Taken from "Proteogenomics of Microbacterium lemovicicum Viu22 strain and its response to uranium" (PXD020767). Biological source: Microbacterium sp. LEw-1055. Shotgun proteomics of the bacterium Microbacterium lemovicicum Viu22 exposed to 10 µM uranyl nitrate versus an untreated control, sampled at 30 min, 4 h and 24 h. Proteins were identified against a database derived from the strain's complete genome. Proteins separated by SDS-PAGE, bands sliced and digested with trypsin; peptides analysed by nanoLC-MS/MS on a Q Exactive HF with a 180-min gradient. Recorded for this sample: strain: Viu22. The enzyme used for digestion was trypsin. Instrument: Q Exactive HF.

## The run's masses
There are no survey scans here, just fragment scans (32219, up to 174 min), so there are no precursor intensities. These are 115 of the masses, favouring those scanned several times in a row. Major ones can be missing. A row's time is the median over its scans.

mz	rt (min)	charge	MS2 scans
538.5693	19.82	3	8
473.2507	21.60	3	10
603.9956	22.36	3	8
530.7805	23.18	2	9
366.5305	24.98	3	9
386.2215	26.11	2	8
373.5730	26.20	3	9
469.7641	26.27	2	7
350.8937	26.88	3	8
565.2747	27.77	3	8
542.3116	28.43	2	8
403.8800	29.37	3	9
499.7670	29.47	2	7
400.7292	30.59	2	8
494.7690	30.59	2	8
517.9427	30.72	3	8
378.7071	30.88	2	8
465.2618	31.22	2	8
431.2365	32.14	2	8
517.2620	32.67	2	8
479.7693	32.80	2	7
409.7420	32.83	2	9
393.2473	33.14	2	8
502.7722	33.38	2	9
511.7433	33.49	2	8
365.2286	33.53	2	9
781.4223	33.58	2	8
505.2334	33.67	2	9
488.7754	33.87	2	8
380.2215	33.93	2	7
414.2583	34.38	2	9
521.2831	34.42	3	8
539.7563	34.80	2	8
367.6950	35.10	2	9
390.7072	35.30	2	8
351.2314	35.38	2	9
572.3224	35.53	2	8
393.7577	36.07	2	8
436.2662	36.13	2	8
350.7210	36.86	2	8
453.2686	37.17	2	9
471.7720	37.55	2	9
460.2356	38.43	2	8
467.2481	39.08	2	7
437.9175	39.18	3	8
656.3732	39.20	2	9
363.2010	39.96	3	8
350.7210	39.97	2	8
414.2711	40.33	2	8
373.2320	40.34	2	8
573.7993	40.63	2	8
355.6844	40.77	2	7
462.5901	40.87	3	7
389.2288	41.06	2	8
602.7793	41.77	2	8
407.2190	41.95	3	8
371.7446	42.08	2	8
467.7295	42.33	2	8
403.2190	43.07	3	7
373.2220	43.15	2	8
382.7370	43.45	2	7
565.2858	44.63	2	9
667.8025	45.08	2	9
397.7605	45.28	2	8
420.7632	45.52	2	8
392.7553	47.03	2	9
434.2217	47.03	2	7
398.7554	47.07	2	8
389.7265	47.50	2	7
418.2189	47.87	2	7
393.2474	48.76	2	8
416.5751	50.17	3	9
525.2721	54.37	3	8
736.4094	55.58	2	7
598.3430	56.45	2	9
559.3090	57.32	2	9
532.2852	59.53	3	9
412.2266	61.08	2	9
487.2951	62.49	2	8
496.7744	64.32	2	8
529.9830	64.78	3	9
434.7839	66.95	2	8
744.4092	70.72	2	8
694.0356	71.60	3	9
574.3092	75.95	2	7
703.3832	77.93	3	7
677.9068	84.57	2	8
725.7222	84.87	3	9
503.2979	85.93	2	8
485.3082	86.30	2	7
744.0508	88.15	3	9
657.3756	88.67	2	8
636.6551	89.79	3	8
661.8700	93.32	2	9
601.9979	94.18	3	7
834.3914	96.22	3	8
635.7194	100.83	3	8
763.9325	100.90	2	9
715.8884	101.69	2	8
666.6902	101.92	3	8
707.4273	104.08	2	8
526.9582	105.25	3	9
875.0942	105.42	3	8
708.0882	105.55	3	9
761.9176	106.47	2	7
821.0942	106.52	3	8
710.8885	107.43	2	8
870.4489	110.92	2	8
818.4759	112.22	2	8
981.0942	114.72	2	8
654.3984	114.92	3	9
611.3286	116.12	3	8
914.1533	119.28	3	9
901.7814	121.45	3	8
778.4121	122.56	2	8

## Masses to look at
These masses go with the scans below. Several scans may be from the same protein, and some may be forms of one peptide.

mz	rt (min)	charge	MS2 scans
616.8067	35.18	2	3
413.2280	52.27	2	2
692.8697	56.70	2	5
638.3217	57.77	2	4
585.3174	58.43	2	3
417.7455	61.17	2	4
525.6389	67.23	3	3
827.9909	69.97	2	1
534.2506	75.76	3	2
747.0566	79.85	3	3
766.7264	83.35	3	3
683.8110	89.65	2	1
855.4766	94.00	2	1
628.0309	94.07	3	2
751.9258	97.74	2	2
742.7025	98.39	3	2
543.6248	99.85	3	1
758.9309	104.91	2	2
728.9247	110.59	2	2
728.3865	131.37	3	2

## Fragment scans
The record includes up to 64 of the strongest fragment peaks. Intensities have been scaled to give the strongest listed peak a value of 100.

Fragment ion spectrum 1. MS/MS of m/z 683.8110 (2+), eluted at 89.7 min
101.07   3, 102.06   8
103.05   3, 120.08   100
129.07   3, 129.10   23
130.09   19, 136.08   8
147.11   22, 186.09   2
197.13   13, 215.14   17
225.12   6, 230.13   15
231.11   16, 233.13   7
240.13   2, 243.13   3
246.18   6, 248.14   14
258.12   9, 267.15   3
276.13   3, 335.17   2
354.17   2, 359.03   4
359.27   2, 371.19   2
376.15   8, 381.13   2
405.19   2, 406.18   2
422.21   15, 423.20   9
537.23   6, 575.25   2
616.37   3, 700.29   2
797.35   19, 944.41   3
Matched peaks:
* 120.08 = immonium F
* 129.10 = y(1)-H2O
* 147.11 = y(1)
* 130.09 = y(1)-NH3
* 797.35 = y(7)
* 422.21 = y(4)
* 248.14 = a(2)
* 258.12 = b(2)-H2O
* 423.20 = b(3)
* 376.15 = PYD internal
* 136.08 = immonium Y
* 537.23 = y(5)
* 276.13 = b(2)
* 944.41 = y(8)
* 101.07 = a(1)
* 405.19 = b(3)-H2O
* 700.29 = y(6)
* 406.18 = b(3)-NH3
* 335.17 = y(3)
Top candidate: QFFFPYDSGMK
ID confidence: 99%

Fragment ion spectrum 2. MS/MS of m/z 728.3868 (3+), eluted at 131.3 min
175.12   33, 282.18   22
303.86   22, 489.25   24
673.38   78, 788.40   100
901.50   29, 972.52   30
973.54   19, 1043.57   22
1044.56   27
Matched peaks:
* 788.40 = y(6)
* 673.38 = y(5)
* 175.12 = y(1)
* 972.52 = y(8)
* 901.50 = y(7)
* 1044.56 = y(9) isotope
* 489.25 = y(3)
* 1043.57 = y(9)
* 282.18 = PAL internal
Top candidate: VSDPALATGGTVAAALDALWQR
ID confidence: 90%

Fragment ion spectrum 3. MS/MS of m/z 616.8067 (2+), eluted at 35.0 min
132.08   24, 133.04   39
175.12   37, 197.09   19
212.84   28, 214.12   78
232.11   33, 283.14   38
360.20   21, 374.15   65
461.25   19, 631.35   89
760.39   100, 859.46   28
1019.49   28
Matched peaks:
* 760.39 = y(7)
* 631.35 = y(6)
* 214.12 = b(2)
* 374.15 = b(3)
* 133.04 = immonium C(cam)
* 175.12 = y(1)
* 859.46 = y(8)
* 1019.49 = y(9)
* 360.20 = y(3)
* 461.25 = y(4)
* 197.09 = b(2)-NH3
Top candidate: VNC(+57.02)VEGITANR
ID confidence: 99%

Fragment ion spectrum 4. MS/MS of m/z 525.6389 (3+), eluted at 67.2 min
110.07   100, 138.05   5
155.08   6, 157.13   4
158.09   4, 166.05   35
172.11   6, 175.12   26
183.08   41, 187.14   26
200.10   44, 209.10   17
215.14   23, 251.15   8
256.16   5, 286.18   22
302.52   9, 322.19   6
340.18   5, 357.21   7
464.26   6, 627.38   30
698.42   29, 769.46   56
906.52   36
Matched peaks:
* 110.07 = immonium H
* 769.46 = y(7)
* 200.10 = b(2)
* 183.08 = b(2)-NH3
* 906.52 = y(8)
* 627.38 = y(5)
* 698.42 = y(6)
* 187.14 = TL-CO internal
* 175.12 = y(1)
* 215.14 = TL internal
* 286.18 = TLA internal
* 209.10 = HA internal
* 251.15 = LH internal
* 357.21 = TLAA internal
* 322.19 = ALH internal
* 172.11 = a(2)
* 256.16 = LAA internal
* 158.09 = y(1)-NH3
Top candidate: AQTLAALHAAPEILR
ID confidence: 90%

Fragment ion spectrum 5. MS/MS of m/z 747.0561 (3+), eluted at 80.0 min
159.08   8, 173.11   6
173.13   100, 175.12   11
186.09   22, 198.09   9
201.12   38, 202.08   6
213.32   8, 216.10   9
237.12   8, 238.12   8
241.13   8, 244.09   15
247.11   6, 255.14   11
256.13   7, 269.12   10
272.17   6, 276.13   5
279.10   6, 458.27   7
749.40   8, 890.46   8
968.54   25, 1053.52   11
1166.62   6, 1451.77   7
Matched peaks:
* 173.13 = a(2)
* 201.12 = b(2)
* 186.09 = AN internal
* 1053.52 = y(10)
* 159.08 = TG internal
* 890.46 = y(9)
* 1451.77 = y(14)
* 1166.62 = y(11)
Top candidate: SLANSSDIATLIYTSGSTGRPK
ID confidence: 60%

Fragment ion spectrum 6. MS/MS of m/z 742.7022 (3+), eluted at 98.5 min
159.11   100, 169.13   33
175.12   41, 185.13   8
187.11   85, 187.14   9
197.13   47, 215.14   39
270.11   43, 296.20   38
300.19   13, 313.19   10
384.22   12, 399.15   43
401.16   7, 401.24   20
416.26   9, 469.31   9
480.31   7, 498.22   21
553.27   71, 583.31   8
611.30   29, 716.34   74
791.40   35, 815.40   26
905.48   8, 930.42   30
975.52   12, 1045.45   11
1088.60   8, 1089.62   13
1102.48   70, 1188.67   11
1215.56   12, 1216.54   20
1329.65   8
Matched peaks:
* 159.11 = a(2)
* 187.11 = b(2)
* 716.34 = y(6)
* 553.27 = y(5)
* 1102.48 = y(10)
* 197.13 = LT-H2O internal
* 270.11 = PGD internal
* 399.15 = PGDE internal
* 175.12 = y(1)
* 215.14 = LT internal
* 930.42 = y(8)
* 611.30 = PGDEVL internal
* 815.40 = y(7)
* 498.22 = PGDEV internal
* 401.24 = b(4)
* 300.19 = b(3)
* 1215.56 = y(11)
* 1045.45 = y(9)
* 187.14 = LT-CO internal
* 401.16 = GDEV internal
Top candidate: SVLTPGDEVLLGDDVYGGTYR
ID confidence: 99%

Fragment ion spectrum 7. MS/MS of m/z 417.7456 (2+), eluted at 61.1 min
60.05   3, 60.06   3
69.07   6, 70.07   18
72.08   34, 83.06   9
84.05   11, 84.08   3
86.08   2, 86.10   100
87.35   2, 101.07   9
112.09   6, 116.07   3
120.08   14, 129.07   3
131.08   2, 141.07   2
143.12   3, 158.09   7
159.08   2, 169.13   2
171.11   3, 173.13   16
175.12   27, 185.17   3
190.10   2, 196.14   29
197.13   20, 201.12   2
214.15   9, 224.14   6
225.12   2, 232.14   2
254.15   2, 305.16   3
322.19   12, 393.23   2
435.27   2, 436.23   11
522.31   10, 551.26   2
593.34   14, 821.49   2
Matched peaks:
* 86.10 = immonium L/I
* 175.12 = y(1)
* 173.13 = SL-CO internal
* 593.34 = y(5)
* 120.08 = immonium F
* 322.19 = y(2)
* 84.05 = immonium Q-NH3
* 522.31 = y(4)
* 101.07 = a(1)
* 214.15 = a(2)
* 158.09 = y(1)-NH3
* 112.09 = immonium R-NH3
* 224.14 = b(2)-H2O
* 305.16 = y(2)-NH3
* 60.05 = immonium S
* 225.12 = b(2)-NH3
* 141.07 = AS-H2O internal
* 435.27 = y(3)
* 159.08 = AS internal
* 131.08 = AS-CO internal
* 201.12 = SL internal
Top candidate: QLASLFR
ID confidence: 99%

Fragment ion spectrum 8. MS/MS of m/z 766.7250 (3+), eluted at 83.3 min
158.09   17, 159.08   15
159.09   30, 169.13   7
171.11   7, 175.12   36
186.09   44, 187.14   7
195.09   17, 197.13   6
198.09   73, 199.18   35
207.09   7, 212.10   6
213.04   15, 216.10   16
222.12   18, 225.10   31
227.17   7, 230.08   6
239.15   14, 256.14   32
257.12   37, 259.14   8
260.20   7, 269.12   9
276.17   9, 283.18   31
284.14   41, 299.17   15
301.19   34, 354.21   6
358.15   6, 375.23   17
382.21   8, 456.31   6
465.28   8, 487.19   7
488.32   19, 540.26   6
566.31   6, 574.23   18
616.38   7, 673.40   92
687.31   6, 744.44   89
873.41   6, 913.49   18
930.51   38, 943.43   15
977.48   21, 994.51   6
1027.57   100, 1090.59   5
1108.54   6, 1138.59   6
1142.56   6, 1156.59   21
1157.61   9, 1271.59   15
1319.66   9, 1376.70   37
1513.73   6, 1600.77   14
Matched peaks:
* 1027.57 = y(9)
* 673.40 = y(6)
* 744.44 = y(7)
* 198.09 = b(3)-H2O
* 186.09 = AN internal
* 284.14 = PW internal
* 930.51 = y(8)
* 257.12 = ANA internal
* 1376.70 = y(12)
* 175.12 = y(1)
* 256.14 = PW-CO internal
* 225.10 = SH internal
* 159.09 = immonium W
* 1156.59 = y(10)
* 488.32 = y(4)
* 913.49 = y(8)-NH3
* 375.23 = y(3)
* 195.09 = HG internal
* 158.09 = y(1)-NH3
* 216.10 = b(3)
* 159.08 = b(2)
* 1271.59 = b(13)
* 299.17 = IAN internal
* 1600.77 = y(14)
* 1319.66 = y(11)
* 276.17 = y(2)
* 259.14 = y(2)-NH3
* 382.21 = b(5)-H2O
* 487.19 = HGYE internal
* 171.11 = GI internal
* 207.09 = SH-H2O internal
* 616.38 = y(5)
* 358.15 = HGY internal
* 1142.56 = b(12)
* 1513.73 = y(13)
* 1138.59 = y(10)-H2O
* 540.26 = PWAGQ internal
Top candidate: GTGIANAISHGYEPWAGQIVTR
ID confidence: 99%

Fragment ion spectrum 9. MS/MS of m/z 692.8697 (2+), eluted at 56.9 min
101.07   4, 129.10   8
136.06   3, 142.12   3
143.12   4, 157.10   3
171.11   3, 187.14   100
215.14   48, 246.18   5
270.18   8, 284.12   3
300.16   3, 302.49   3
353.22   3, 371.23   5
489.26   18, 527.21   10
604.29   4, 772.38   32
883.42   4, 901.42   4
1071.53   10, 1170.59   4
Matched peaks:
* 187.14 = a(2)
* 215.14 = b(2)
* 772.38 = y(8)
* 489.26 = y(5)
* 1071.53 = y(11)
* 527.21 = PADGGE internal
* 270.18 = IVG internal
* 129.10 = y(1)-H2O
* 371.23 = b(4)
* 246.18 = y(2)
* 901.42 = y(9)
* 143.12 = GL-CO internal
* 883.42 = y(9)-H2O
* 1170.59 = y(12)
* 604.29 = y(6)
* 171.11 = GL internal
* 353.22 = b(4)-H2O
* 157.10 = VG internal
* 284.12 = PAD internal
Top candidate: TIVGLEPADGGEVK
ID confidence: 99%

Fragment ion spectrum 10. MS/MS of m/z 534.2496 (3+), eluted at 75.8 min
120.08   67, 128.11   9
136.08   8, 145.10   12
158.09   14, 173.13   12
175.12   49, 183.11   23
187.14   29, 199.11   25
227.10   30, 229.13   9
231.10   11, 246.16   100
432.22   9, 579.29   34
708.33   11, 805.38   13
Matched peaks:
* 246.16 = y(2)
* 120.08 = immonium F
* 175.12 = y(1)
* 579.29 = y(5)
* 227.10 = PE internal
* 199.11 = TP internal
* 183.11 = b(2)-H2O
* 158.09 = y(1)-NH3
* 805.38 = y(7)
* 173.13 = a(2)
* 708.33 = y(6)
* 231.10 = TE internal
* 229.13 = y(2)-NH3
* 432.22 = y(4)
Top candidate: VTEFMSTPEFADAR
ID confidence: 90%

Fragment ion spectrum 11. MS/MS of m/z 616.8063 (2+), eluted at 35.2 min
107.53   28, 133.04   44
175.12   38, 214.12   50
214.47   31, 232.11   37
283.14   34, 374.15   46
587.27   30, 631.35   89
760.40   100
Same precursor as scan 3 and at about the same time. Recurring here: that scan's b(2), b(3), y(1), y(6) and y(7).
Matched peaks:
* 760.40 = y(7)
* 631.35 = y(6)
* 214.12 = b(2)
* 374.15 = b(3)
* 133.04 = immonium C(cam)
* 175.12 = y(1)
Top candidate: VNC(+57.02)VEGITANR
ID confidence: 99%

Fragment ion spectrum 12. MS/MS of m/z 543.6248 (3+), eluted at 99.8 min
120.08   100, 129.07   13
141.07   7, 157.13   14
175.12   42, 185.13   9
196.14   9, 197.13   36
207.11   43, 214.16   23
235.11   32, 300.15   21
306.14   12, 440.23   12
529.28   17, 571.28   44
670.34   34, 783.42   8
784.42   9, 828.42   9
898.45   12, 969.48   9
Matched peaks:
* 120.08 = immonium F
* 571.28 = y(4)
* 207.11 = SF-CO internal
* 175.12 = y(1)
* 670.34 = y(5)
* 235.11 = SF internal
* 214.16 = a(2)
* 300.15 = LAD internal
* 529.28 = b(5)-H2O
* 157.13 = AL-CO internal
* 306.14 = SFA internal
* 440.23 = y(3)
* 898.45 = y(7)
* 969.48 = y(8)
* 185.13 = AL internal
* 828.42 = b(8)-H2O
* 783.42 = y(6)
Top candidate: QLSFALADLVMQHR
ID confidence: 99%

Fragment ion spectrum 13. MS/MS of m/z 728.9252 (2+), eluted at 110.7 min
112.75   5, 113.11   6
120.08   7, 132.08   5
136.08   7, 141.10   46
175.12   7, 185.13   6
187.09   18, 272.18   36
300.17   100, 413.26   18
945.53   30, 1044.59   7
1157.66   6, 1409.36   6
Matched peaks:
* 300.17 = b(2)
* 272.18 = a(2)
* 945.53 = y(9)
* 413.26 = b(3)
* 1044.59 = y(10)
* 185.13 = AL internal
* 1157.66 = y(11)
Top candidate: LWIVPSELTSALK
ID confidence: 90%

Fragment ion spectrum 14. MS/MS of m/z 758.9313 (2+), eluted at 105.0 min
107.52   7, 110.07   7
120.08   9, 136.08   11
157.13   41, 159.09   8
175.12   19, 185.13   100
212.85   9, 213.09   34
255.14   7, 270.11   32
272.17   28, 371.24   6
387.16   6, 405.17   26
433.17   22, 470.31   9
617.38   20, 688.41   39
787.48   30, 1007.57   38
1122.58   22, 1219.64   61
Matched peaks:
* 185.13 = b(2)
* 1219.64 = y(11)
* 157.13 = a(2)
* 688.41 = y(6)
* 1007.57 = y(9)
* 213.09 = PD internal
* 270.11 = PDG internal
* 787.48 = y(7)
* 272.17 = y(2)
* 1122.58 = y(10)
* 433.17 = PDGY internal
* 617.38 = y(5)
* 175.12 = y(1)
* 136.08 = immonium Y
* 470.31 = y(4)
* 120.08 = immonium F
* 255.14 = y(2)-NH3
* 371.24 = y(3)
Top candidate: IALPDGYVAFVVPR
ID confidence: 99%

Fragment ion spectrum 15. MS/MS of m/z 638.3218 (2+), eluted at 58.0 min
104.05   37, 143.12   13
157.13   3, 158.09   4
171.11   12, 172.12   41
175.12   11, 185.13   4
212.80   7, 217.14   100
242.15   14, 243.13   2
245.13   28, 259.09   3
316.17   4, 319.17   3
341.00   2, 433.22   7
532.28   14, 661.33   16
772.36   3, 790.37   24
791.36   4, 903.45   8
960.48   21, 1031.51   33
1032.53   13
Matched peaks:
* 217.14 = a(2)
* 104.05 = immonium M
* 1031.51 = y(10)
* 245.13 = b(2)
* 790.37 = y(7)
* 960.48 = y(9)
* 661.33 = y(6)
* 532.28 = y(5)
* 242.15 = LAG internal
* 143.12 = GL-CO internal
* 171.11 = GL internal
* 175.12 = y(1)
* 903.45 = y(8)
* 433.22 = y(4)
* 185.13 = LA internal
* 158.09 = y(1)-NH3
* 316.17 = b(3)
* 772.36 = y(7)-H2O
* 319.17 = y(3)
* 157.13 = LA-CO internal
* 259.09 = EE internal
* 243.13 = LE internal
Top candidate: MLAGLEEVNSGR
ID confidence: 99%
Source protein: a variant or close relative of Sn-glycerol-3-phosphate ABC transporter ATP-binding protein UgpC (ugpC, A0ACD4B422, Microbacterium maritypicum)

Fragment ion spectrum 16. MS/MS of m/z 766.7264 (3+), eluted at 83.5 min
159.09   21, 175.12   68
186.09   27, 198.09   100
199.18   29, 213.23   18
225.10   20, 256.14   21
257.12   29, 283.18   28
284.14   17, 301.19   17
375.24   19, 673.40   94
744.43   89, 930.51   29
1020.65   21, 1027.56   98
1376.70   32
The same precursor as scan 8 and at about the same time. The peaks in common include scan 8's y(1), y(3), y(6), y(7), y(8), y(9) and y(12).
Matched peaks:
* 198.09 = b(3)-H2O
* 1027.56 = y(9)
* 673.40 = y(6)
* 744.43 = y(7)
* 175.12 = y(1)
* 1376.70 = y(12)
* 257.12 = ANA internal
* 930.51 = y(8)
* 186.09 = AN internal
* 256.14 = PW-CO internal
* 159.09 = immonium W
* 225.10 = SH internal
* 375.24 = y(3)
* 284.14 = PW internal
Top candidate: GTGIANAISHGYEPWAGQIVTR
ID confidence: 90%

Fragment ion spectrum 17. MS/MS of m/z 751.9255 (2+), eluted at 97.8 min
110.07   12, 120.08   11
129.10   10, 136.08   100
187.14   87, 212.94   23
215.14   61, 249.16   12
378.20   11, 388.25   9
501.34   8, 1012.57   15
Matched peaks:
* 136.08 = immonium Y
* 187.14 = a(2)
* 215.14 = b(2)
* 1012.57 = y(10)
* 378.20 = b(3)
* 129.10 = y(1)-H2O
* 388.25 = y(4)
* 501.34 = y(5)
Top candidate: TLYLGPDELLVAAK
ID confidence: 90%

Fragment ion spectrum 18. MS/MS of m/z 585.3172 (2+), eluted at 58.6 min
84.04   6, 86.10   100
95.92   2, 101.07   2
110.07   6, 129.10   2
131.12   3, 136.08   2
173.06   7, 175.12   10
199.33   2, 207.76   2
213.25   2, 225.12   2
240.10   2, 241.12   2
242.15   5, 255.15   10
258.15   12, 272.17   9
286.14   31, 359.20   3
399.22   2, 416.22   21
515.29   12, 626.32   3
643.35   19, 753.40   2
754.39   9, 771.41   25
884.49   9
Matched peaks:
* 86.10 = immonium L/I
* 286.14 = b(3)
* 771.41 = y(7)
* 416.22 = y(4)
* 643.35 = y(6)
* 258.15 = a(3)
* 515.29 = y(5)
* 255.15 = y(2)-NH3
* 175.12 = y(1)
* 884.49 = y(8)
* 754.39 = y(7)-NH3
* 272.17 = y(2)
* 173.06 = b(2)
* 84.04 = immonium Q-NH3
* 242.15 = LQ internal
* 359.20 = y(3)
* 626.32 = y(6)-NH3
* 101.07 = immonium Q
* 399.22 = b(4)
* 753.40 = y(7)-H2O
Top candidate: DGLLQQVGSPR
ID confidence: 99%
Source protein: Sn-glycerol-3-phosphate ABC transporter ATP-binding protein UgpC (ugpC, A0ACD4B422, Microbacterium maritypicum)

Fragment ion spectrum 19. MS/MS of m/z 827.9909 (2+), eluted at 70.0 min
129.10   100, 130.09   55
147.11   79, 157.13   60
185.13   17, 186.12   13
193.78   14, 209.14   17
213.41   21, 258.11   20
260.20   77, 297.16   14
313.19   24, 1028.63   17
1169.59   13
Matched peaks:
* 129.10 = y(1)-H2O
* 147.11 = y(1)
* 260.20 = y(2)
* 157.13 = a(2)
* 130.09 = y(1)-NH3
* 313.19 = b(3)
* 258.11 = QE internal
* 1028.63 = y(9)
* 185.13 = b(2)
* 186.12 = GK internal
Top candidate: ALQEGKVESLNLIIK
ID confidence: 90%

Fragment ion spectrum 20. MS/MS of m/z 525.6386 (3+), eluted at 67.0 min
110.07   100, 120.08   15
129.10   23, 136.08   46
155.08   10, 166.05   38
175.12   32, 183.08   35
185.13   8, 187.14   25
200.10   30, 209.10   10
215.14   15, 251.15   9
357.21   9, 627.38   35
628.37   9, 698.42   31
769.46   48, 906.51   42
Same precursor as scan 4 and at about the same time. Recurring here: scan 4's b(2), y(1), y(5), y(6) and y(8).
Matched peaks:
* 110.07 = immonium H
* 906.51 = y(8)
* 627.38 = y(5)
* 183.08 = b(2)-NH3
* 175.12 = y(1)
* 698.42 = y(6)
* 200.10 = b(2)
* 187.14 = TL-CO internal
* 215.14 = TL internal
* 209.10 = HA internal
* 357.21 = TLAA internal
* 251.15 = LH internal
* 185.13 = LA internal
Top candidate: AQTLAALHAAPEILR
ID confidence: 90%

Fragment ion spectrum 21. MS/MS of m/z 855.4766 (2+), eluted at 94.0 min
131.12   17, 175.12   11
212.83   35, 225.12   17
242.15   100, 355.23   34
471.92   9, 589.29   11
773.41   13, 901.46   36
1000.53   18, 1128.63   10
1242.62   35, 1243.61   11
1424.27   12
Matched peaks:
* 242.15 = b(2)
* 901.46 = y(7)
* 1242.62 = y(10)
* 355.23 = b(3)
* 1000.53 = y(8)
* 225.12 = b(2)-NH3
* 773.41 = y(6)
* 589.29 = y(4)
* 175.12 = y(1)
Top candidate: LQLLNQVQAINWNR
ID confidence: 99%

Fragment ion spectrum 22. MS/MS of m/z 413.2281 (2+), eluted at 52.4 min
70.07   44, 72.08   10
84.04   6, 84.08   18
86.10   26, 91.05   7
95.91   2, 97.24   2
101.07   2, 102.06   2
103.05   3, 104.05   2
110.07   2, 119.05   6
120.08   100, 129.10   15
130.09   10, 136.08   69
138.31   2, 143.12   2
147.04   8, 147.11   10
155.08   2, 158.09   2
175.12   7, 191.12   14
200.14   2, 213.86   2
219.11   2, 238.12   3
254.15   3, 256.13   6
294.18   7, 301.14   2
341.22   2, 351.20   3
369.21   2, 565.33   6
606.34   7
Matched peaks:
* 120.08 = immonium F
* 136.08 = immonium Y
* 70.07 = immonium P
* 86.10 = immonium L/I
* 84.08 = immonium K-NH3
* 129.10 = y(1)-H2O
* 147.11 = y(1)
* 130.09 = y(1)-NH3
* 294.18 = y(2)
* 256.13 = PGT internal
* 565.33 = y(5)
* 238.12 = PGT-H2O internal
* 369.21 = PGTL internal
* 155.08 = PG internal
Top candidate: YPGTLFK
ID confidence: 30%

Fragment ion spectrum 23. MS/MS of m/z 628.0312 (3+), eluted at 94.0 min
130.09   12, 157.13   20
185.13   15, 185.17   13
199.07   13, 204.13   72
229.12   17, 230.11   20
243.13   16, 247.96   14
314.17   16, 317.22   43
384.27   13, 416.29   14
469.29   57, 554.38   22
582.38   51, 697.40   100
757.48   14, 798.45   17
Matched peaks:
* 697.40 = b(7)
* 204.13 = y(2)
* 469.29 = b(5)
* 582.38 = b(6)
* 317.22 = y(3)
* 554.38 = a(6)
* 230.11 = TQ internal
* 157.13 = AL-CO internal
* 798.45 = b(8)
* 229.12 = LD internal
* 314.17 = ALE internal
* 243.13 = LE internal
* 185.13 = AL internal
* 757.48 = y(7)
* 416.29 = y(4)
* 130.09 = y(1)-NH3
Top candidate: RALAGLDTQQALEVVLGK
ID confidence: 90%

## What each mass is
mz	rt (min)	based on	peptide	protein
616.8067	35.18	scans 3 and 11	VNC(+57.02)VEGITANR	-
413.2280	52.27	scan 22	YPGTLFK (only a guess)	-
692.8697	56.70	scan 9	TIVGLEPADGGEVK	-
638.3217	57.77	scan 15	MLAGLEEVNSGR	a variant or close relative of ugpC
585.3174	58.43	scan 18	DGLLQQVGSPR	ugpC
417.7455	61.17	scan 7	QLASLFR	-
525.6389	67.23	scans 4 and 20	AQTLAALHAAPEILR	-
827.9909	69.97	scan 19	ALQEGKVESLNLIIK	-
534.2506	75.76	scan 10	VTEFMSTPEFADAR	-
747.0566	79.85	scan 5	SLANSSDIATLIYTSGSTGRPK (uncertain)	-
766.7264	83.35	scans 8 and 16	GTGIANAISHGYEPWAGQIVTR	-
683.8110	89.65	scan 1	QFFFPYDSGMK	-
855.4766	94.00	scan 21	LQLLNQVQAINWNR	-
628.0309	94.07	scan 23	RALAGLDTQQALEVVLGK	-
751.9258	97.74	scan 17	TLYLGPDELLVAAK	-
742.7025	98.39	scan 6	SVLTPGDEVLLGDDVYGGTYR	-
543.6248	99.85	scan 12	QLSFALADLVMQHR	-
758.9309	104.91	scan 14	IALPDGYVAFVVPR	-
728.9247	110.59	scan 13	LWIVPSELTSALK	-
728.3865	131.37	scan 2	VSDPALATGGTVAAALDALWQR	-

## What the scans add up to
- Scans 15 and 18: 2 peptides of Sn-glycerol-3-phosphate ABC transporter ATP-binding protein UgpC (ugpC, A0ACD4B422, Microbacterium maritypicum) or of its close relatives.